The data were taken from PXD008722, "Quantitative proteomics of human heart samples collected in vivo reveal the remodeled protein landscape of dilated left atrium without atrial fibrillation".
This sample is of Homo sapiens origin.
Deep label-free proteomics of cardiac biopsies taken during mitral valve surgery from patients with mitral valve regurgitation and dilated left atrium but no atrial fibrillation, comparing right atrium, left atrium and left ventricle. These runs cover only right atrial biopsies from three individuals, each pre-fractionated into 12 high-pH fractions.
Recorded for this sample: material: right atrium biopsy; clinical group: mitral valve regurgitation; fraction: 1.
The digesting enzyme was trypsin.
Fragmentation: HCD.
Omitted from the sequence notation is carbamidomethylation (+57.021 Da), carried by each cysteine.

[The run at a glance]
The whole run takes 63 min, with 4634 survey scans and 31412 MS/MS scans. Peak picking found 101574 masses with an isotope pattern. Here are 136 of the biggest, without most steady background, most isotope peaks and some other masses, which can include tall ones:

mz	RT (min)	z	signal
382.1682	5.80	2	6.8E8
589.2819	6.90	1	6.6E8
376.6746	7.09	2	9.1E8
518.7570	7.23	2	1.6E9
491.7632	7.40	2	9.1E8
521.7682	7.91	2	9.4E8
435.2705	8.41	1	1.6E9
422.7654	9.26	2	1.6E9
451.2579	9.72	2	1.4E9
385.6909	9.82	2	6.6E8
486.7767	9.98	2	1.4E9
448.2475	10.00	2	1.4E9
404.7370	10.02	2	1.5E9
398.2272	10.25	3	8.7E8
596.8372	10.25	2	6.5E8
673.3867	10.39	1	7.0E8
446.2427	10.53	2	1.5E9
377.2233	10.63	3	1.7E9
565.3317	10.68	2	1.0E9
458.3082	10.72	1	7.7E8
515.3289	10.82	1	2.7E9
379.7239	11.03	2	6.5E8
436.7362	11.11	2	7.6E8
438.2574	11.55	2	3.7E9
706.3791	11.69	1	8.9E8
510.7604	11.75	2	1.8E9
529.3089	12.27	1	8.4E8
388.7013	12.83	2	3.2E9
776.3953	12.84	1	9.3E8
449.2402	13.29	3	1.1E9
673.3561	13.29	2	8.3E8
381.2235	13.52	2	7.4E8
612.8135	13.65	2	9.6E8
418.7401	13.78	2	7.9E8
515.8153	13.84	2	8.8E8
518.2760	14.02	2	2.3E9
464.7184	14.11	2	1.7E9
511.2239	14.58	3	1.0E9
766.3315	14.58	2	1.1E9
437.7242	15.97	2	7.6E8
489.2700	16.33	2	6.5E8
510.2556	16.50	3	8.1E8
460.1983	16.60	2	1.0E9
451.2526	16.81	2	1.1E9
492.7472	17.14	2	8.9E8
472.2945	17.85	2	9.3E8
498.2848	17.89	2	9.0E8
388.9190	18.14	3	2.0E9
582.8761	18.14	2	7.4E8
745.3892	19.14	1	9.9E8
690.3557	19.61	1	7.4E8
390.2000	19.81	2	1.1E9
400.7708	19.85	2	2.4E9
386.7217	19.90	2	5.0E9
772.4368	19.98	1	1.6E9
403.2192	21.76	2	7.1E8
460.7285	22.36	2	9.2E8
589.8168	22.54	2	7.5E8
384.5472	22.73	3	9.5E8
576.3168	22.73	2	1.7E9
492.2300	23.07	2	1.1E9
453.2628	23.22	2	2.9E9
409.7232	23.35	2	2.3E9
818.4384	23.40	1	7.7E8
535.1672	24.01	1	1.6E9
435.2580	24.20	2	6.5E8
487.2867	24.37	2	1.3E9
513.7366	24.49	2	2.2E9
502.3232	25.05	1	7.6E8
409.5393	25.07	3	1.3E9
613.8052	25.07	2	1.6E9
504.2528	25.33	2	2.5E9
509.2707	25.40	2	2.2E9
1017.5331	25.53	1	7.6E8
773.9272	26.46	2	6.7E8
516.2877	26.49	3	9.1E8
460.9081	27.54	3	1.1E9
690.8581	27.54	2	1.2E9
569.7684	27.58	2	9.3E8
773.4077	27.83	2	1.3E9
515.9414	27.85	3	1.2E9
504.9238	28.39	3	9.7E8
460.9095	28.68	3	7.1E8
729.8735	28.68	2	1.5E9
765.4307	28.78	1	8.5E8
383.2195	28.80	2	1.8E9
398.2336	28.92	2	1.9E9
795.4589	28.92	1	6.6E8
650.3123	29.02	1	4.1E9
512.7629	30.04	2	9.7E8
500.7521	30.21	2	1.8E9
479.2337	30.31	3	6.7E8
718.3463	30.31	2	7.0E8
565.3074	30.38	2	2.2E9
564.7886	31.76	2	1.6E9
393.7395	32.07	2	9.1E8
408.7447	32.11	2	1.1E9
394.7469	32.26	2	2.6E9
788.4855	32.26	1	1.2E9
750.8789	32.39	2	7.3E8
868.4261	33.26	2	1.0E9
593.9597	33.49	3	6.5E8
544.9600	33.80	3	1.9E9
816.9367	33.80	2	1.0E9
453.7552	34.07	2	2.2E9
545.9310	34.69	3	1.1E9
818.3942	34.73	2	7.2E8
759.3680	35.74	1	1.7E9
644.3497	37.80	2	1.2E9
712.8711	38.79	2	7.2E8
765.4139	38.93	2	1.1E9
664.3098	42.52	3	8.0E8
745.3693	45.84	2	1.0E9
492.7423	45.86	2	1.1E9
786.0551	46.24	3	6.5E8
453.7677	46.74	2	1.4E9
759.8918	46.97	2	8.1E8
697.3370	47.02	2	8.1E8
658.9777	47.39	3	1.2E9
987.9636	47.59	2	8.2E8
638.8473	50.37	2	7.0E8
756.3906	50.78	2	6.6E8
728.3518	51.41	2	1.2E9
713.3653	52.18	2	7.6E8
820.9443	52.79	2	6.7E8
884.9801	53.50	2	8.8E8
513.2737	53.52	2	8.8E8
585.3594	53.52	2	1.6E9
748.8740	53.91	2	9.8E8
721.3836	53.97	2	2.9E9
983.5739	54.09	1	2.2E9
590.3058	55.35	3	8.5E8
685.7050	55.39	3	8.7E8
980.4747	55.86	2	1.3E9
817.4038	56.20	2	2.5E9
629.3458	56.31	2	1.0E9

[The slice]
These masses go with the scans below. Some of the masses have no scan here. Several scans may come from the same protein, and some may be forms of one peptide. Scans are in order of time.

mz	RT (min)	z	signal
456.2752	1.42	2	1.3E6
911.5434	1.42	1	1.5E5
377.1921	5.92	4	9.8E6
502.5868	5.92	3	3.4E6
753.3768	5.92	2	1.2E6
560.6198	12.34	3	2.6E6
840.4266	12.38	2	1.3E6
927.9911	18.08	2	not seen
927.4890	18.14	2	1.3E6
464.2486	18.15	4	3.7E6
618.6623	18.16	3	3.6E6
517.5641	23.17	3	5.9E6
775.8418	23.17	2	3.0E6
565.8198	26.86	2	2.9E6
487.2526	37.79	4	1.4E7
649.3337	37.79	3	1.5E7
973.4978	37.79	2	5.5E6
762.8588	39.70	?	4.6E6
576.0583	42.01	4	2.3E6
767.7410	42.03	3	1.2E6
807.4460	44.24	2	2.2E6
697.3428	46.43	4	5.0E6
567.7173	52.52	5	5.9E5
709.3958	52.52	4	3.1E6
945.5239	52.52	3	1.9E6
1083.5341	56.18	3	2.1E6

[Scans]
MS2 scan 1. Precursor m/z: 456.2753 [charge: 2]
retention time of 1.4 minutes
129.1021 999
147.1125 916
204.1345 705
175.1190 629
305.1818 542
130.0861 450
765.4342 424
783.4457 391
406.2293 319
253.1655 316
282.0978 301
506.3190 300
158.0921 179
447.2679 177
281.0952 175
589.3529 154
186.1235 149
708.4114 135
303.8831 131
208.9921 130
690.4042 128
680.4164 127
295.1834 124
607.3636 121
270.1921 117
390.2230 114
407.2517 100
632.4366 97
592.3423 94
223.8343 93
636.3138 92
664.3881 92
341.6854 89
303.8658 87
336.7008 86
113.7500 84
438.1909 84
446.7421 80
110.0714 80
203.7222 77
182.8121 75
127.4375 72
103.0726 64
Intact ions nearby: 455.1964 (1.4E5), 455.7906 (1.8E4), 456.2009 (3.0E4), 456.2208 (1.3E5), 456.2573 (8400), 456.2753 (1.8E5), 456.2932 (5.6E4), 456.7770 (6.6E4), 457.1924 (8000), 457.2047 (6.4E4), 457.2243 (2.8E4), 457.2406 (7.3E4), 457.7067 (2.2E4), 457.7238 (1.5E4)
Ranked matches:
#1 LRHVTTGK - almost certain, 99%
Protein: Ryanodine receptor 2 (RYR2, Q92736)
Ion assignments: {"110.0714": "immonium H", "129.1021": "y1-H2O", "130.0861": "y1-NH3", "147.1125": "y1", "186.1235": "y2-H2O", "204.1345": "y2", "253.1655": "b2-NH3", "270.1921": "b2", "295.1834": "b5-H2O²⁺", "305.1818": "y3", "390.2230": "b3-NH3", "406.2293": "y4", "407.2517": "b3", "447.2679": "precursor-H2O²⁺", "506.3190": "b4", "589.3529": "b5-H2O", "607.3636": "b5", "680.4164": "a6", "690.4042": "b6-H2O", "708.4114": "b6", "765.4342": "b7"}

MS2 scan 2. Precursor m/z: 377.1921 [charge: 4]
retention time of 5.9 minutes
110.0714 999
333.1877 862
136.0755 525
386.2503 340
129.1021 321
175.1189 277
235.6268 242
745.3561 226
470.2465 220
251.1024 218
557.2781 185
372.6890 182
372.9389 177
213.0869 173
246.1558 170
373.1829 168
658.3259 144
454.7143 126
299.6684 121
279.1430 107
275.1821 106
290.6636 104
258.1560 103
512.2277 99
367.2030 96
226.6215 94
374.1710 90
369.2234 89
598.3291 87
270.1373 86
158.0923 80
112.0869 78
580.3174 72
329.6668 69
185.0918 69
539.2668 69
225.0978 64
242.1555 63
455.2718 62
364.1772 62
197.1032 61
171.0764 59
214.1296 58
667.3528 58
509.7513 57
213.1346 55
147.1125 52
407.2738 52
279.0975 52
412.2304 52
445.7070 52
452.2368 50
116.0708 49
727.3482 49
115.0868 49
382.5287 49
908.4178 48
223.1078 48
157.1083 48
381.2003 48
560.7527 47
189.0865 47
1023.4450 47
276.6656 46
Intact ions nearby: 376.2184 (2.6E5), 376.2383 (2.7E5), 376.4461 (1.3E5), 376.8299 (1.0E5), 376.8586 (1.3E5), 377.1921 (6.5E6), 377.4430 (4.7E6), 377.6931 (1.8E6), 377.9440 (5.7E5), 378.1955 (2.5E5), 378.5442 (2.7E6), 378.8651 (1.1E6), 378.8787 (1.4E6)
Ranked matches:
#1 RTKPDYSTSHSAR - almost certain, 99%
Protein: Ryanodine receptor 2 (RYR2, Q92736)
Ion assignments: {"110.0714": "immonium H", "112.0869": "immonium R-NH3", "136.0755": "immonium Y", "157.1083": "y1-H2O", "158.0923": "y1-NH3", "171.0764": "int ST-H2O", "175.1189": "y1", "185.0918": "int PD-CO", "189.0865": "int ST", "197.1032": "int SH-CO", "213.0869": "int PD", "223.1078": "int YS-CO", "225.0978": "int SH", "226.6215": "y4-H2O²⁺", "235.6268": "y4²⁺", "242.1555": "b4²⁺", "246.1558": "y2", "251.1024": "int YS", "258.1560": "b2", "270.1373": "y5-H2O²⁺", "279.0975": "int DY", "279.1430": "y5²⁺", "290.6636": "b5-H2O²⁺", "299.6684": "b5²⁺", "329.6668": "y6²⁺", "333.1877": "y3", "364.1772": "y7-H2O²⁺", "369.2234": "b3-NH3", "372.6890": "precursor-H2O⁴⁺", "372.9389": "precursor-NH3⁴⁺", "373.1829": "y7²⁺", "374.1710": "y10³⁺", "381.2003": "b6²⁺", "386.2503": "b3", "445.7070": "y8-H2O²⁺", "452.2368": "y4-H2O", "454.7143": "y8²⁺", "470.2465": "y4", "509.7513": "b9-H2O²⁺", "512.2277": "y9²⁺", "539.2668": "y5-H2O", "557.2781": "y5", "560.7527": "y10²⁺", "580.3174": "b5-H2O", "598.3291": "b5", "658.3259": "y6", "727.3482": "y7-H2O", "745.3561": "y7", "908.4178": "y8", "1023.4450": "y9"}

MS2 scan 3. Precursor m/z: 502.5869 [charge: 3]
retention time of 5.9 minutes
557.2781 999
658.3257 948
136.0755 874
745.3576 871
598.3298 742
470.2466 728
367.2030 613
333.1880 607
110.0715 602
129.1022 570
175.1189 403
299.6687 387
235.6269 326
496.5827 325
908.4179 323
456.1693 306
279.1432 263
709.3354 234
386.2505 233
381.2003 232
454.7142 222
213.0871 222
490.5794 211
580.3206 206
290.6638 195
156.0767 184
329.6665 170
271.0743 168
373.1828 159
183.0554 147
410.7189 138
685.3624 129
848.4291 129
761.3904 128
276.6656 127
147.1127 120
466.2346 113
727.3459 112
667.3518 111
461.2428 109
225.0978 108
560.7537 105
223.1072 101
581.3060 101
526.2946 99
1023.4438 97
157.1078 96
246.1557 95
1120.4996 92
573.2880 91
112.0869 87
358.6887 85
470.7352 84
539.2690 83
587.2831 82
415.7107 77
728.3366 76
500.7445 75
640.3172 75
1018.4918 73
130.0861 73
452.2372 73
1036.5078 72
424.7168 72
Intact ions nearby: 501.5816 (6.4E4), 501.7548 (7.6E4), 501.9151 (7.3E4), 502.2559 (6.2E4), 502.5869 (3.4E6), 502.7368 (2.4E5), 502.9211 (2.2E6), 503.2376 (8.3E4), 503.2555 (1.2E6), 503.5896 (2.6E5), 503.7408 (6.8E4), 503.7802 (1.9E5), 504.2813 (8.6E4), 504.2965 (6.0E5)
The same neutral mass as scan 2, in a different charge state and at about the same time. Recurring here: that scan's y6, y6²⁺, y7, y7²⁺, y8, y8²⁺, y9 and y10²⁺.
Ranked matches:
#1 RTKPDYSTSHSAR - almost certain, 99%
Protein: Ryanodine receptor 2 (RYR2, Q92736)
Ion assignments: {"110.0715": "immonium H", "112.0869": "immonium R-NH3", "136.0755": "immonium Y", "157.1078": "y1-H2O", "175.1189": "y1", "213.0871": "int PD", "225.0978": "int SH", "235.6269": "y4²⁺", "246.1557": "y2", "279.1432": "y5²⁺", "290.6638": "b5-H2O²⁺", "299.6687": "b5²⁺", "329.6665": "y6²⁺", "333.1880": "y3", "373.1828": "y7²⁺", "381.2003": "b6²⁺", "386.2505": "b3", "415.7107": "b7-H2O²⁺", "424.7168": "b7²⁺", "452.2372": "y4-H2O", "454.7142": "y8²⁺", "466.2346": "b8-H2O²⁺", "470.2466": "y4", "496.5827": "precursor-H2O³⁺", "539.2690": "y5-H2O", "557.2781": "y5", "560.7537": "y10²⁺", "580.3206": "b5-H2O", "581.3060": "b5-NH3", "587.2831": "b10²⁺", "598.3298": "b5", "640.3172": "y6-H2O", "658.3257": "y6", "727.3459": "y7-H2O", "728.3366": "y7-NH3", "745.3576": "y7", "761.3904": "b6", "848.4291": "b7", "908.4179": "y8", "1018.4918": "b9-H2O", "1023.4438": "y9", "1036.5078": "b9", "1120.4996": "y10"}

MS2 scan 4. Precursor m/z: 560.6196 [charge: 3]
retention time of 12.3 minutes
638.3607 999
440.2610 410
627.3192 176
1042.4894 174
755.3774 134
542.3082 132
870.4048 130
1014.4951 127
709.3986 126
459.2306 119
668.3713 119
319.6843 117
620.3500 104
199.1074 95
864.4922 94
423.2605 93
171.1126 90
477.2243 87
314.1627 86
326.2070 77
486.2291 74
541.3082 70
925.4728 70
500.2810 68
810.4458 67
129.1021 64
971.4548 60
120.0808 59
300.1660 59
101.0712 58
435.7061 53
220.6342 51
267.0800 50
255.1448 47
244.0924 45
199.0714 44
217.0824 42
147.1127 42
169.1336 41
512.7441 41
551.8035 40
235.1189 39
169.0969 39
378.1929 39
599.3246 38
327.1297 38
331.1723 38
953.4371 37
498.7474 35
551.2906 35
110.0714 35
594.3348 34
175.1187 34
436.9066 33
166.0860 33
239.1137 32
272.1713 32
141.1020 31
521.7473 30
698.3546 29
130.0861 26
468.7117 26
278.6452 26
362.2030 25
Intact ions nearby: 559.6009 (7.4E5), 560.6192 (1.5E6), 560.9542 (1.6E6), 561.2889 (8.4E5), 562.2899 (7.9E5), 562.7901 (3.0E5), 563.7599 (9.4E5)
Ranked matches:
#1 SSRQPAQDTAPTPAPR - almost certain, 99%
Protein: EH domain-binding protein 1-like protein 1 (EHBP1L1, Q8N3D4)
Ion assignments: {"101.0712": "immonium Q", "141.1020": "int PA-CO", "169.0969": "int PA", "171.1126": "int PT-CO", "175.1187": "y1", "199.0714": "int DT-H2O", "199.1074": "int PT", "217.0824": "int DT", "220.6342": "y4²⁺", "244.0924": "int QD", "255.1448": "y2-NH3", "272.1713": "y2", "278.6452": "b5²⁺", "314.1627": "b6²⁺", "319.6843": "y6²⁺", "331.1723": "b3", "378.1929": "b7²⁺", "435.7061": "b8²⁺", "440.2610": "y4", "459.2306": "b4", "477.2243": "b9-H2O²⁺", "486.2291": "b9²⁺", "512.7441": "b10-H2O²⁺", "521.7473": "b10²⁺", "541.3082": "y5", "599.3246": "a6", "620.3500": "y6-H2O", "627.3192": "b6", "638.3607": "y6", "709.3986": "y7", "755.3774": "b7", "810.4458": "y8", "870.4048": "b8", "925.4728": "y9", "953.4371": "b9-H2O", "971.4548": "b9", "1014.4951": "a10", "1042.4894": "b10"}

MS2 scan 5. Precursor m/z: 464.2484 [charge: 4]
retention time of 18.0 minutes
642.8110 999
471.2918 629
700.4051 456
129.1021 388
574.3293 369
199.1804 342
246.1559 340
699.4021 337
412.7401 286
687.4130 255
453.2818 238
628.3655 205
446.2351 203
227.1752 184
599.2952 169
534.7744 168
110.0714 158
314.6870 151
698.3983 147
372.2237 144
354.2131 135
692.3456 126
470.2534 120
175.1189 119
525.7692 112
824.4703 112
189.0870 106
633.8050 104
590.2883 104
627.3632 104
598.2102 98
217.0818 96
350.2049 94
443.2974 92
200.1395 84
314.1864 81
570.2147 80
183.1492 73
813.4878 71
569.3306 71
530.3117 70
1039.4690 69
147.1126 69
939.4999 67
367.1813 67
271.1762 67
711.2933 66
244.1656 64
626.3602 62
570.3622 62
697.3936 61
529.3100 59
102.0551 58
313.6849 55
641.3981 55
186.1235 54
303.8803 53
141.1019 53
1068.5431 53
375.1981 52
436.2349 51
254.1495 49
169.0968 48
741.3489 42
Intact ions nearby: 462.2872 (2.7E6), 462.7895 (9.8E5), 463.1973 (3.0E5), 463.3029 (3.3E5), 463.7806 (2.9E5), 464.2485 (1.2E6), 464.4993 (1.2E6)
Ranked matches:
#1 KAATVVSEEDHLKAEAR - almost certain, 99%
Protein: Ryanodine receptor 2 (RYR2, Q92736)
Ion assignments: {"102.0551": "immonium E", "110.0714": "immonium H", "175.1189": "y1", "189.0870": "int SE-CO", "200.1395": "b2", "217.0818": "int SE", "246.1559": "y2", "254.1495": "b3-NH3", "271.1762": "b3", "354.2131": "b4-H2O", "372.2237": "b4", "375.1981": "y3", "412.7401": "y7²⁺", "443.2974": "a5", "446.2351": "y4", "453.2818": "b5-H2O", "470.2534": "y8²⁺", "471.2918": "b5", "525.7692": "y9-H2O²⁺", "534.7744": "y9²⁺", "570.3622": "b6", "574.3293": "y5", "590.2883": "y10-H2O²⁺", "599.2952": "y10²⁺", "633.8050": "y11-H2O²⁺", "642.8110": "y11²⁺", "687.4130": "y6", "692.3456": "y12²⁺", "824.4703": "y7", "939.4999": "y8", "1068.5431": "y9"}

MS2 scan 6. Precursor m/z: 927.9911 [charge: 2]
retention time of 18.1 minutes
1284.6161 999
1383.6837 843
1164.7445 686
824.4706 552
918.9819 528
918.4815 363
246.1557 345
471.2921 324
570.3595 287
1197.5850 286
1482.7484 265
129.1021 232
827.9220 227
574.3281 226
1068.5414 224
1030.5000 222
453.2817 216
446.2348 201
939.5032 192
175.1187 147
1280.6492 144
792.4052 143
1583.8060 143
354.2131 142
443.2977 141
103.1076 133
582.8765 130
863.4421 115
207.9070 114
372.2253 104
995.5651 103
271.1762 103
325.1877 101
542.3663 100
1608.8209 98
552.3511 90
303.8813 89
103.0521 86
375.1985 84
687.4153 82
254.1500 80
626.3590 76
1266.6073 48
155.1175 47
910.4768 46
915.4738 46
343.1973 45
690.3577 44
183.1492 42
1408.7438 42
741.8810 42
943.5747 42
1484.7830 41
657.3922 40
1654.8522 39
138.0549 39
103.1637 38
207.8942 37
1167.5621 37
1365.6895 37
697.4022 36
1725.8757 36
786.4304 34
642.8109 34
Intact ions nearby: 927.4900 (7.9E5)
Ranked matches:
#1 KAATVVSEEDHLKAEAR picked at isotope +1 - almost certain, 99%
Protein: Ryanodine receptor 2 (RYR2, Q92736)
Ion assignments: {"175.1187": "y1", "246.1557": "y2", "254.1500": "b3-NH3", "271.1762": "b3", "343.1973": "int AATV", "354.2131": "b4-H2O", "372.2253": "b4", "375.1985": "y3", "443.2977": "a5", "446.2348": "y4", "453.2817": "b5-H2O", "471.2921": "b5", "542.3663": "a6", "552.3511": "b6-H2O", "570.3595": "b6", "574.3281": "y5", "642.8109": "y11²⁺", "657.3922": "b7", "687.4153": "y6", "741.8810": "y13²⁺", "786.4304": "b8", "792.4052": "y14²⁺", "824.4706": "y7", "827.9220": "y15²⁺", "863.4421": "y16²⁺", "915.4738": "b9", "918.4815": "precursor-H2O²⁺", "918.9819": "precursor-NH3²⁺", "939.5032": "y8", "1030.5000": "b10", "1068.5414": "y9", "1167.5621": "b11", "1197.5850": "y10", "1266.6073": "y11-H2O", "1280.6492": "b12", "1284.6161": "y11", "1383.6837": "y12", "1408.7438": "b13", "1482.7484": "y13", "1583.8060": "y14", "1608.8209": "b15", "1654.8522": "y15", "1725.8757": "y16"}

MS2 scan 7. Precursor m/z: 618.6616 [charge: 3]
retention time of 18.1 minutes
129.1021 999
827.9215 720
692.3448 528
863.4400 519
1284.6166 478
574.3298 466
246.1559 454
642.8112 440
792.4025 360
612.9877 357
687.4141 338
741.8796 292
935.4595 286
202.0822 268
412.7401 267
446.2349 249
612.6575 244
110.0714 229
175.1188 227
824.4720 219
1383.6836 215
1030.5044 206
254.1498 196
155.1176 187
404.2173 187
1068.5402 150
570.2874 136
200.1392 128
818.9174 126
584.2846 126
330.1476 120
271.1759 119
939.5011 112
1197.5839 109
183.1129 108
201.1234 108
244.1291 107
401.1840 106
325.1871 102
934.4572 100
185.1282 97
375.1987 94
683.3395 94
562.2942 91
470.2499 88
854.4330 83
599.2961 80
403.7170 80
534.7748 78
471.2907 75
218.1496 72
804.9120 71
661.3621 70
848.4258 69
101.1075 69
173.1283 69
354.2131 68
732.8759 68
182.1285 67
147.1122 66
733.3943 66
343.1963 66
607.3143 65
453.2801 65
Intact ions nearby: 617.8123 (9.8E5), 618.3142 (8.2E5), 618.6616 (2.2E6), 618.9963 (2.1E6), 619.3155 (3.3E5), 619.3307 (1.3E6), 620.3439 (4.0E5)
The same neutral mass as scan 5, at another charge and at about the same time. Shared peaks include that scan's y7²⁺, y8, y8²⁺, y9, y9²⁺, y10²⁺, y11²⁺ and y12²⁺.
Ranked matches:
#1 KAATVVSEEDHLKAEAR - almost certain, 99%
Protein: Ryanodine receptor 2 (RYR2, Q92736)
Ion assignments: {"101.1075": "a1", "110.0714": "immonium H", "173.1283": "int TV-CO", "175.1188": "y1", "182.1285": "b2-H2O", "183.1129": "b2-NH3", "200.1392": "b2", "201.1234": "int TV", "244.1291": "int AAT", "246.1559": "y2", "254.1498": "b3-NH3", "271.1759": "b3", "343.1963": "int AATV", "354.2131": "b4-H2O", "375.1987": "y3", "412.7401": "y7²⁺", "446.2349": "y4", "453.2801": "b5-H2O", "470.2499": "y8²⁺", "471.2907": "b5", "534.7748": "y9²⁺", "574.3298": "y5", "584.2846": "b11²⁺", "599.2961": "y10²⁺", "612.6575": "precursor-H2O³⁺", "612.9877": "precursor-NH3³⁺", "642.8112": "y11²⁺", "683.3395": "y12-H2O²⁺", "687.4141": "y6", "692.3448": "y12²⁺", "732.8759": "y13-H2O²⁺", "741.8796": "y13²⁺", "792.4025": "y14²⁺", "804.9120": "b15²⁺", "818.9174": "y15-H2O²⁺", "824.4720": "y7", "827.9215": "y15²⁺", "854.4330": "y16-H2O²⁺", "863.4400": "y16²⁺", "939.5011": "y8", "1030.5044": "b10", "1068.5402": "y9", "1197.5839": "y10", "1284.6166": "y11", "1383.6836": "y12"}

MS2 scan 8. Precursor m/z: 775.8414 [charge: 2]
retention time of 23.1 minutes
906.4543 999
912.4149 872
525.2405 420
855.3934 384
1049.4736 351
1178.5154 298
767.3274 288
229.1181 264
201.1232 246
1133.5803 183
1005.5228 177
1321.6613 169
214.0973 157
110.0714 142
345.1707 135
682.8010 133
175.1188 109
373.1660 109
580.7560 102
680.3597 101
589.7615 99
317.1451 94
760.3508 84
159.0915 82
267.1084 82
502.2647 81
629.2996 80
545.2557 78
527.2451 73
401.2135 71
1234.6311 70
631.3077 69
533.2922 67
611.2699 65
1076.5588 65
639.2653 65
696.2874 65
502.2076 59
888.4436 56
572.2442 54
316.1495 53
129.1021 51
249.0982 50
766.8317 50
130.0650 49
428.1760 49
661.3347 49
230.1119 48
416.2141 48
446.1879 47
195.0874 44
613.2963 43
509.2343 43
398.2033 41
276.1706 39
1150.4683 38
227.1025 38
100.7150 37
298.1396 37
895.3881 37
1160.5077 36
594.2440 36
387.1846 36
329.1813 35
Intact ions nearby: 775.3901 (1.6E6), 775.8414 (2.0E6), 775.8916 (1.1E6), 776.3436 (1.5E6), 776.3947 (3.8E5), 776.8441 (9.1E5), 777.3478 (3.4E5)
Ranked matches:
#1 WWEHGPENNPER - almost certain, 99%
Protein: Ryanodine receptor 2 (RYR2, Q92736)
Ion assignments: {"110.0714": "immonium H", "159.0915": "immonium W", "175.1188": "y1", "195.0874": "int HG", "227.1025": "int PE", "249.0982": "int EH-H2O", "267.1084": "int EH", "345.1707": "a2", "373.1660": "b2", "401.2135": "y3", "502.2076": "b3", "525.2405": "y9²⁺", "580.7560": "y10-H2O²⁺", "589.7615": "y10²⁺", "611.2699": "a4", "629.2996": "y5", "639.2653": "b4", "682.8010": "y11²⁺", "696.2874": "b5", "766.8317": "precursor-H2O²⁺", "767.3274": "precursor-NH3²⁺", "855.3934": "y7", "895.3881": "y8-NH3", "912.4149": "y8", "1049.4736": "y9", "1150.4683": "b9", "1160.5077": "y10-H2O", "1178.5154": "y10"}
Further peaks fit a co-eluting peptide: VESTGAVPEFKEEK, 2+, precursor 775.39. Ions: b2 229.1181, b3 316.1495, y4 533.2922, b6 545.2557, y5 680.3597, y7 906.4543, y8 1005.5228, y9 1076.5588, y10 1133.5803, y11 1234.6311, y12 1321.6613

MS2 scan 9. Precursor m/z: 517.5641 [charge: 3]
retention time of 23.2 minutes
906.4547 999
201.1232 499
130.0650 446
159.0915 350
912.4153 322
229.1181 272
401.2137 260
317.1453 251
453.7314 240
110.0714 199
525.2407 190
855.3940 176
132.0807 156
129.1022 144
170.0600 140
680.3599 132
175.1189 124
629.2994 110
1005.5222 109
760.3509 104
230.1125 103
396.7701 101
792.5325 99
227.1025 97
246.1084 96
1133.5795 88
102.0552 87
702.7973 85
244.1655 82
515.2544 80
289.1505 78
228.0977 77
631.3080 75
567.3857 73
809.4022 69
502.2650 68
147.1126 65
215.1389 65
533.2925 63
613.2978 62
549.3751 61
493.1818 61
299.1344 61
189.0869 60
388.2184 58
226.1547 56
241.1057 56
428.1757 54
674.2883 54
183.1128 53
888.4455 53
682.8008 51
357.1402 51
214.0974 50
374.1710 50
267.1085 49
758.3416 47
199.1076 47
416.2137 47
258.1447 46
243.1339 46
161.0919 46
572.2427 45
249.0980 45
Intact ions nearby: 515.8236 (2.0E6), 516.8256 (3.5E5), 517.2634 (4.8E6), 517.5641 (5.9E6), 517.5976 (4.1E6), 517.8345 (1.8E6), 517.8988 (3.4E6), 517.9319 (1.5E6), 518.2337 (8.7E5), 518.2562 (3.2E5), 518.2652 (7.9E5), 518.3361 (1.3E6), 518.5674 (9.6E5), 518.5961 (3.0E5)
The same neutral mass as scan 8, in a different charge state and at about the same time. Recurring here: that scan's y1, y3, y5, y7, y8, y9²⁺ and y11²⁺.
Ranked matches:
#1 WWEHGPENNPER - almost certain, 99%
Protein: Ryanodine receptor 2 (RYR2, Q92736)
Ion assignments: {"102.0552": "immonium E", "110.0714": "immonium H", "159.0915": "immonium W", "175.1189": "y1", "401.2137": "y3", "515.2544": "y4", "525.2407": "y9²⁺", "629.2994": "y5", "674.2883": "y11-NH3²⁺", "682.8008": "y11²⁺", "758.3416": "y6", "855.3940": "y7", "912.4153": "y8"}
Further peaks fit a co-eluting peptide: VESTGAVPEFKEEK, 3+, precursor 517.26. Ions: y1 147.1126, b2 229.1181, y4 533.2925, y5 680.3599, y6 809.4022, y7 906.4547, y8 1005.5222, y10 1133.5795

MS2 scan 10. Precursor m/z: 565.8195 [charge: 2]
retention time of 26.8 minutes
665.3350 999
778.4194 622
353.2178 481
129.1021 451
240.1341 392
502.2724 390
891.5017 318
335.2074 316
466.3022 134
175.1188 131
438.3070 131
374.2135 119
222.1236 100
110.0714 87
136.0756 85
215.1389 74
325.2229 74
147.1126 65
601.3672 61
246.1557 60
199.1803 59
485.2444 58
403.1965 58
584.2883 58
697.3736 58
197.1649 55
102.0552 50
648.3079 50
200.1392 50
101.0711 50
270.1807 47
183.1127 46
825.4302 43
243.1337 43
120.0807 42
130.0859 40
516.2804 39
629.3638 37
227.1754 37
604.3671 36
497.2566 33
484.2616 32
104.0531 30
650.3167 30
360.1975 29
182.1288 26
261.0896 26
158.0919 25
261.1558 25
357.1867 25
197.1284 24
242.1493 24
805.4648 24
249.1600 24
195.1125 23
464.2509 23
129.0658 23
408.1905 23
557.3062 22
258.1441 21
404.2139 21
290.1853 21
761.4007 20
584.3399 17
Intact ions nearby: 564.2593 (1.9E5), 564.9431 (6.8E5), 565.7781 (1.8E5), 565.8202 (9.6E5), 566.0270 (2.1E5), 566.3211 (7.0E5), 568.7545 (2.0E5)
Ranked matches:
#1 [Gln->pyro-Glu]-QKLLYQQAR - almost certain, 99%
Protein: Ryanodine receptor 2 (RYR2, Q92736)
Ion assignments: {"101.0711": "immonium Q", "136.0756": "immonium Y", "158.0919": "y1-NH3", "175.1188": "y1", "199.1803": "int LL-CO", "222.1236": "b2-H2O", "227.1754": "int LL", "240.1341": "b2", "246.1557": "y2", "325.2229": "a3", "335.2074": "b3-H2O", "353.2178": "b3", "357.1867": "y3-NH3", "374.2135": "y3", "438.3070": "a4", "466.3022": "b4", "484.2616": "y4-H2O", "485.2444": "y4-NH3", "502.2724": "y4", "557.3062": "precursor-NH3²⁺", "601.3672": "a5", "629.3638": "b5", "648.3079": "y5-NH3", "665.3350": "y5", "778.4194": "y6", "891.5017": "y7"}

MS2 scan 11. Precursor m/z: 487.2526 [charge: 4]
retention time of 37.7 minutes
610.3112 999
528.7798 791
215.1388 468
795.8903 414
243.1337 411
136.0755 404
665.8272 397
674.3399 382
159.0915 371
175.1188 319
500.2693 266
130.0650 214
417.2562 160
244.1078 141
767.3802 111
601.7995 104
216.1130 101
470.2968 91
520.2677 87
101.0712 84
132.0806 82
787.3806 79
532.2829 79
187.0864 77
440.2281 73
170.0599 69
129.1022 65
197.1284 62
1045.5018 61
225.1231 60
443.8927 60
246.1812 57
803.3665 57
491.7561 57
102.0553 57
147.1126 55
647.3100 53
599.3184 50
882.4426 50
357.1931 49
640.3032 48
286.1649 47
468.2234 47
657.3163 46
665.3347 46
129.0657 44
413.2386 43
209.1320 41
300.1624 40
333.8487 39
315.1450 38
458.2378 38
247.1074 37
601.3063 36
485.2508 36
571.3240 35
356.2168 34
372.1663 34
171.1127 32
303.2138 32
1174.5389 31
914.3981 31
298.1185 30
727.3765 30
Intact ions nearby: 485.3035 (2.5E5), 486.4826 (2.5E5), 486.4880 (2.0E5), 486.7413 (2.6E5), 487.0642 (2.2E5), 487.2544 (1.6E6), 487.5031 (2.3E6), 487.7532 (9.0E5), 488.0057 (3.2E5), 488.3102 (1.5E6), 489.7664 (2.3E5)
Ranked matches:
#1 IELGWQYGPVRDDNKR - almost certain, 99%
Protein: Ryanodine receptor 2 (RYR2, Q92736)
Ion assignments: {"101.0712": "immonium Q", "102.0553": "immonium E", "136.0755": "immonium Y", "159.0915": "immonium W", "171.1127": "int LG", "175.1188": "y1", "197.1284": "int PV", "209.1320": "y3²⁺", "215.1388": "a2", "216.1130": "int GW-CO", "225.1231": "b2-H2O", "243.1337": "b2", "244.1078": "int GW", "303.2138": "y2", "315.1450": "int WQ", "333.8487": "y8³⁺", "356.2168": "b3", "357.1931": "int LGW", "372.1663": "int GWQ", "413.2386": "b4", "417.2562": "y3", "485.2508": "int LGWQ", "491.7561": "y8-NH3²⁺", "500.2693": "y8²⁺", "520.2677": "y9-NH3²⁺", "528.7798": "y9²⁺", "532.2829": "y4", "571.3240": "a5", "599.3184": "b5", "601.3063": "y10-H2O²⁺", "601.7995": "y10-NH3²⁺", "610.3112": "y10²⁺", "647.3100": "y5", "665.3347": "y11-H2O²⁺", "665.8272": "y11-NH3²⁺", "674.3399": "y11²⁺", "727.3765": "b6", "767.3802": "y12²⁺", "787.3806": "y13-NH3²⁺", "795.8903": "y13²⁺"}

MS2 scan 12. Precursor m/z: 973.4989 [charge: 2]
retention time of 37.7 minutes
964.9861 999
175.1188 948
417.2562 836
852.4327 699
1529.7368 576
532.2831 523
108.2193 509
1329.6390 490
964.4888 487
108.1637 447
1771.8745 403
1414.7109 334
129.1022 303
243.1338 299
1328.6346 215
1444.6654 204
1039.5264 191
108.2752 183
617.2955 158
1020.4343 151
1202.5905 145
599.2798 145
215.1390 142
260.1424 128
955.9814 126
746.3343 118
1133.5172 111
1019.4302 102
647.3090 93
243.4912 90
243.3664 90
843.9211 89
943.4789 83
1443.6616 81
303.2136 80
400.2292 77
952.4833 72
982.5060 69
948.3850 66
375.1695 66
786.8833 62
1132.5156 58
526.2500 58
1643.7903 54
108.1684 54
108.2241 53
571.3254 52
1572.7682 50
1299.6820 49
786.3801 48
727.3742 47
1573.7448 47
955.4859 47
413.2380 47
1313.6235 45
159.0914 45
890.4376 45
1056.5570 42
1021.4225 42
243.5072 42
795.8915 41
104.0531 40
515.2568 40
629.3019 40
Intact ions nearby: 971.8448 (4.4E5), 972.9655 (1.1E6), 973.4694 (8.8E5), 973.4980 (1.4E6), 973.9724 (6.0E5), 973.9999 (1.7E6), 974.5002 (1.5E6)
The same neutral mass as scan 11, at another charge and at about the same time. Shared peaks include that scan's b4, b6, y1, y2, y3, y4, y5 and y13²⁺.
Ranked matches:
#1 IELGWQYGPVRDDNKR - almost certain, 99%
Protein: Ryanodine receptor 2 (RYR2, Q92736)
Ion assignments: {"159.0914": "immonium W", "175.1188": "y1", "215.1390": "a2", "243.1338": "b2", "303.2136": "y2", "400.2292": "y3-NH3", "413.2380": "b4", "417.2562": "y3", "515.2568": "y4-NH3", "532.2831": "y4", "629.3019": "y5-H2O", "647.3090": "y5", "727.3742": "b6", "786.3801": "y6-NH3", "786.8833": "y13-H2O²⁺", "795.8915": "y13²⁺", "843.9211": "y14-NH3²⁺", "852.4327": "y14²⁺", "890.4376": "b7", "964.4888": "precursor-H2O²⁺", "964.9861": "precursor-NH3²⁺", "982.5060": "y8-NH3", "1039.5264": "y9-NH3", "1056.5570": "y9", "1202.5905": "y10-NH3", "1299.6820": "b11", "1414.7109": "b12", "1529.7368": "b13", "1572.7682": "y13-H2O", "1573.7448": "y13-NH3", "1643.7903": "b14", "1771.8745": "b15"}

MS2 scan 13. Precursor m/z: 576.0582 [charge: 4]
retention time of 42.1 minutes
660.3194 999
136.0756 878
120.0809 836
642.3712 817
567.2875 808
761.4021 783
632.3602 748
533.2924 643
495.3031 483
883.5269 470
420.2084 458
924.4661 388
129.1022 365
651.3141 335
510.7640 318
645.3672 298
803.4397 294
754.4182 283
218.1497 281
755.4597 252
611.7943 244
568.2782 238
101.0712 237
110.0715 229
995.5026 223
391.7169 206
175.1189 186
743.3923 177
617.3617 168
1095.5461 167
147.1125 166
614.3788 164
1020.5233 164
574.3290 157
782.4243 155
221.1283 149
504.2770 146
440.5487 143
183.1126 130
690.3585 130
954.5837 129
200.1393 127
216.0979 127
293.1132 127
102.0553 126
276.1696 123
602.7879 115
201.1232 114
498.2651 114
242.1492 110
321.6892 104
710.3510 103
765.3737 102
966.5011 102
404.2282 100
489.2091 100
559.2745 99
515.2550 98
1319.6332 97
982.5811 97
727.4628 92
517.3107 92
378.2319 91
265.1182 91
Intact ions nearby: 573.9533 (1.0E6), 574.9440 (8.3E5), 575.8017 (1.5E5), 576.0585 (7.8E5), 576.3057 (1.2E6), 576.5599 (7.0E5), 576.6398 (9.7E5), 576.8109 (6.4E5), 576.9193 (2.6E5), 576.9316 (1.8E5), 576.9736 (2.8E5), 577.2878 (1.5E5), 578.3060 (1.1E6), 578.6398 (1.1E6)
Ranked matches:
#1 RLPQFLQVPSN[Deamidated]HEHIEVTR - almost certain, 99%
Protein: Ryanodine receptor 2 (RYR2, Q92736)
Ion assignments: {"101.0712": "immonium Q", "102.0553": "immonium E", "110.0715": "immonium H", "120.0809": "immonium F", "175.1189": "y1", "183.1126": "int VT-H2O", "201.1232": "int VT", "242.1492": "int LQ", "276.1696": "y2", "321.6892": "b5²⁺", "378.2319": "b6²⁺", "440.5487": "y11³⁺", "495.3031": "b4", "504.2770": "y4", "510.7640": "y8²⁺", "559.2745": "y9-H2O²⁺", "568.2782": "y9²⁺", "602.7879": "y10-H2O²⁺", "611.7943": "y10²⁺", "614.3788": "a5", "617.3617": "y5", "642.3712": "b5", "651.3141": "y11-H2O²⁺", "660.3194": "y11²⁺", "727.4628": "a6", "754.4182": "y6", "755.4597": "b6", "765.3737": "y13-NH3²⁺", "954.5837": "a8", "982.5811": "b8", "1020.5233": "y8", "1319.6332": "y11"}

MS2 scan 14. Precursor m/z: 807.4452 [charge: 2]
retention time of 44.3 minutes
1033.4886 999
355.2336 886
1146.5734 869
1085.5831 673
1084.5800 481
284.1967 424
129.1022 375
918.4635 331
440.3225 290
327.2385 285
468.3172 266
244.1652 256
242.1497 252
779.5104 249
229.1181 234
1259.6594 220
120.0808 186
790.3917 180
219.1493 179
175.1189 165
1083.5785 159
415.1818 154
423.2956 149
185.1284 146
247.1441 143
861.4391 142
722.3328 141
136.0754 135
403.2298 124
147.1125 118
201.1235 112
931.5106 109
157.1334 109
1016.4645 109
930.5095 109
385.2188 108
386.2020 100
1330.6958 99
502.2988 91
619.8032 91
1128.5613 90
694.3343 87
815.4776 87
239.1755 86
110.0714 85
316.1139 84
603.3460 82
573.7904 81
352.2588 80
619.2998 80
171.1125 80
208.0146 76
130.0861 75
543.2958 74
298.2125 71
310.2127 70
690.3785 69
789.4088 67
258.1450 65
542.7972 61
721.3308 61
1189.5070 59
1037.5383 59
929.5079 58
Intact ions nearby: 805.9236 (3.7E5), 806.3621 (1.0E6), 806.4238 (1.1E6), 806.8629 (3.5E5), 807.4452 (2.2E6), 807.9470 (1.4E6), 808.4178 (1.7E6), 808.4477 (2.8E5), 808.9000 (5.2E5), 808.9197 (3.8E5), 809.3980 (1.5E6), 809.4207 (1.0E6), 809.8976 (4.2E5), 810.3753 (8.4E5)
Ranked matches:
#1 LGIAILN[Deamidated]GGNSTVQQK - almost certain, 99%
Protein: Ryanodine receptor 2 (RYR2, Q92736)
Ion assignments: {"129.1022": "y1-H2O", "130.0861": "y1-NH3", "147.1125": "y1", "157.1334": "int IA-CO", "171.1125": "b2", "185.1284": "int IA", "201.1235": "int TV", "229.1181": "int LN[Deamidated]", "242.1497": "int GIA", "258.1450": "y2-NH3", "284.1967": "b3", "298.2125": "int IAI", "327.2385": "a4", "355.2336": "b4", "385.2188": "y3-H2O", "386.2020": "y3-NH3", "403.2298": "y3", "440.3225": "a5", "468.3172": "b5", "502.2988": "y4", "573.7904": "y11²⁺", "603.3460": "y5", "690.3785": "y6", "861.4391": "y8", "918.4635": "y9", "1016.4645": "y10-NH3", "1033.4886": "y10", "1128.5613": "y11-H2O", "1146.5734": "y11", "1259.6594": "y12", "1330.6958": "y13"}

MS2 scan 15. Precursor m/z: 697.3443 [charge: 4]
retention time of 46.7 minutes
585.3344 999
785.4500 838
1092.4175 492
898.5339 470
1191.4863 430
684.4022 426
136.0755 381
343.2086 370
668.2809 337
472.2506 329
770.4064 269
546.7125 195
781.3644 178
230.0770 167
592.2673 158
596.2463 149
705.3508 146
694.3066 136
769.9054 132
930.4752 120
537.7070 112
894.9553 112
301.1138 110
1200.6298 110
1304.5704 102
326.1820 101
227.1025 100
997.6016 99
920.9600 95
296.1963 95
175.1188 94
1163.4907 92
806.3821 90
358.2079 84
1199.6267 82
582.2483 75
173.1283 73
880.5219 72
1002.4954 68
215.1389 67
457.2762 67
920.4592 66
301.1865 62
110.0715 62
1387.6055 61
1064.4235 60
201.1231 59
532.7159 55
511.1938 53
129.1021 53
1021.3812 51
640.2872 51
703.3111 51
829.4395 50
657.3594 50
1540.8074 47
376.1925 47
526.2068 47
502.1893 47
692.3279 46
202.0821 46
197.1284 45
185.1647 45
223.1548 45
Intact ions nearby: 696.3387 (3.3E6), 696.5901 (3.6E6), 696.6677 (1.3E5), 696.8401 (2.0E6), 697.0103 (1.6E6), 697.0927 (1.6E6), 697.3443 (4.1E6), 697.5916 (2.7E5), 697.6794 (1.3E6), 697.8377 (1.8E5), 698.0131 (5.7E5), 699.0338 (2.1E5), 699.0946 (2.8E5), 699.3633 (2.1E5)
Ranked matches:
#1 VAM[Oxidation]KHPSAVTACNLDLENLITDSNR picked at isotope +1 - more likely than not, 70%
#2 VAM[Oxidation]KHPSAVTACNLDLEN[Deamidated]LITDSNR - less likely, 10%
#3 anything else - less likely, 20%
Either deamidation, or the instrument picked a heavier isotope.
Protein: Coatomer subunit gamma-2 (COPG2, Q9UBF2), if the peptide is right
Ion assignments, assuming the first: {"110.0715": "immonium H", "175.1188": "y1", "376.1925": "y3", "592.2673": "y5", "692.3279": "b13²⁺", "705.3508": "y6", "806.3821": "b15²⁺", "920.4592": "b9-NH3"}

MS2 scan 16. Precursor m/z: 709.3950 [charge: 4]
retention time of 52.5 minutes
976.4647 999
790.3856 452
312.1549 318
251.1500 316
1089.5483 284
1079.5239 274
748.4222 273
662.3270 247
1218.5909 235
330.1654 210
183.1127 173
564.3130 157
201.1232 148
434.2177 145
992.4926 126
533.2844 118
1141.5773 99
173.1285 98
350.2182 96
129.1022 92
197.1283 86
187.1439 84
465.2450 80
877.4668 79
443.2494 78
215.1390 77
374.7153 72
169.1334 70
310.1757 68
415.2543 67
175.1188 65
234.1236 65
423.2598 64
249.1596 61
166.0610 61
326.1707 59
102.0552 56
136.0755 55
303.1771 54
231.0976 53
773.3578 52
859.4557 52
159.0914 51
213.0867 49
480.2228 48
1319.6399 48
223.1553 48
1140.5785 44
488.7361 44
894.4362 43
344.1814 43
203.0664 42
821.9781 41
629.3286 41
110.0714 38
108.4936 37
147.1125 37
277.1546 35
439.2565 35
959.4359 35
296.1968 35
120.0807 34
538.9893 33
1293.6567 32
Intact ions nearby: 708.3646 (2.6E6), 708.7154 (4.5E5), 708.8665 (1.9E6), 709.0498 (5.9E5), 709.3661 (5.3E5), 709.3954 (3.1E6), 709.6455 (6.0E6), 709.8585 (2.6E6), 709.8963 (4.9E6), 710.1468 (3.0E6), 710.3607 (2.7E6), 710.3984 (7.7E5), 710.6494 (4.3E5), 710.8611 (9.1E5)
Ranked matches:
#1 LHVDVPKDLTKPVVTISDEPDILYK - almost certain, 99%
Protein: Small ribosomal subunit protein uS10m (MRPS10, P82664)
Ion assignments: {"102.0552": "immonium E", "110.0714": "immonium H", "129.1022": "y1-H2O", "136.0755": "immonium Y", "147.1125": "y1", "223.1553": "a2", "251.1500": "b2", "296.1968": "int PVV", "310.1757": "y2", "312.1549": "int DVP", "326.1707": "int PDI", "330.1654": "int DLT", "350.2182": "b3", "374.7153": "y6²⁺", "423.2598": "y3", "439.2565": "int PDIL", "465.2450": "b4", "564.3130": "b5", "748.4222": "y6", "821.9781": "b15²⁺", "859.4557": "y7-H2O", "877.4668": "y7", "992.4926": "y8", "1079.5239": "y9", "1293.6567": "y11"}

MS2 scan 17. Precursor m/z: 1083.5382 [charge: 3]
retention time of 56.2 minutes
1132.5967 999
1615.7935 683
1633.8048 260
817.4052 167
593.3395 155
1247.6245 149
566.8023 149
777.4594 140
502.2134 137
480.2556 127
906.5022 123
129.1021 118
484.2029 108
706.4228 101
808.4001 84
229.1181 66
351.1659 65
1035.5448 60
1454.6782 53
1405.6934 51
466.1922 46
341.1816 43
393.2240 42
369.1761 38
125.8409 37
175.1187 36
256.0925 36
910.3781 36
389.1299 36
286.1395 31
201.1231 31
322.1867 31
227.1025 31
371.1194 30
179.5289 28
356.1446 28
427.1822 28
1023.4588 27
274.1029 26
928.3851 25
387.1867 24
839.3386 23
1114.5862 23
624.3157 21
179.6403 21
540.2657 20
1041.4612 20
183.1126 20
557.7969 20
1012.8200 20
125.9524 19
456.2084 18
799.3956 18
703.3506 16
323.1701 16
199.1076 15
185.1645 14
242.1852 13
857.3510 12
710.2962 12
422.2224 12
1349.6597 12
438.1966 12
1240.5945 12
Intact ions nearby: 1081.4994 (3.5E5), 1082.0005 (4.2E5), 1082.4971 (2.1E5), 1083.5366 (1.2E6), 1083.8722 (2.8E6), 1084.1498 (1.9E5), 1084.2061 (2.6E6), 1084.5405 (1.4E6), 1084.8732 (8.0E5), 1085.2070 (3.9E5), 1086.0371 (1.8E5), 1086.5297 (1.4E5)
Ranked matches: none found

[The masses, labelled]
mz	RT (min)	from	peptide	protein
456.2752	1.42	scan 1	LRHVTTGK	RYR2
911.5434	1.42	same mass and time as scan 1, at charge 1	LRHVTTGK	RYR2
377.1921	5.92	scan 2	RTKPDYSTSHSAR	RYR2
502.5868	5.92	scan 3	RTKPDYSTSHSAR	RYR2
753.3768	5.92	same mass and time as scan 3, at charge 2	RTKPDYSTSHSAR	RYR2
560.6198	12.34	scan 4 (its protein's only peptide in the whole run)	SSRQPAQDTAPTPAPR	EHBP1L1 (rests on one peptide)
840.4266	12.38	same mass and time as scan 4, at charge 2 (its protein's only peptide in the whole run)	SSRQPAQDTAPTPAPR	EHBP1L1 (rests on one peptide)
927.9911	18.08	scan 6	KAATVVSEEDHLKAEAR picked at isotope +1	RYR2
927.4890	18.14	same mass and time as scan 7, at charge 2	KAATVVSEEDHLKAEAR	RYR2
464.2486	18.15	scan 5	KAATVVSEEDHLKAEAR	RYR2
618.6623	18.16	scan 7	KAATVVSEEDHLKAEAR	RYR2
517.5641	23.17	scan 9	WWEHGPENNPER	RYR2
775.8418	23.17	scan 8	WWEHGPENNPER	RYR2
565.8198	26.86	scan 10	[Gln->pyro-Glu]-QKLLYQQAR	RYR2
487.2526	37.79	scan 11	IELGWQYGPVRDDNKR	RYR2
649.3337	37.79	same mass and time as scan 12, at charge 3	IELGWQYGPVRDDNKR	RYR2
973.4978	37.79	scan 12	IELGWQYGPVRDDNKR	RYR2
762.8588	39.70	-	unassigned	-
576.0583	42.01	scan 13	RLPQFLQVPSN[Deamidated]HEHIEVTR	RYR2
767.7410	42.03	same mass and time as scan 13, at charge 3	RLPQFLQVPSN[Deamidated]HEHIEVTR	RYR2
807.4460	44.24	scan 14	LGIAILN[Deamidated]GGNSTVQQK	RYR2
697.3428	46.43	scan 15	VAM[Oxidation]KHPSAVTACNLDLENLITDSNR picked at isotope +1 (uncertain)	COPG2, if the peptide is right
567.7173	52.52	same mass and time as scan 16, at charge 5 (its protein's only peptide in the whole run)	LHVDVPKDLTKPVVTISDEPDILYK	MRPS10 (rests on one peptide)
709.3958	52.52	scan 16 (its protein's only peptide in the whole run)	LHVDVPKDLTKPVVTISDEPDILYK	MRPS10 (rests on one peptide)
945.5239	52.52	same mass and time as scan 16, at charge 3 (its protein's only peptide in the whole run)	LHVDVPKDLTKPVVTISDEPDILYK	MRPS10 (rests on one peptide)
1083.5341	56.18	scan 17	unassigned	-

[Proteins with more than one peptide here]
- Scans 1, 2, 3, 5, 6, 7, 8, 9, 10, 11, 12, 13 and 14: 8 peptides of Ryanodine receptor 2 (RYR2, Q92736). These scans cover residues 297-304, 898-913, 1254-1272, 1392-1404, 3249-3260, 3329-3345, 3722-3730 and 3761-3776 of its 4967 residues.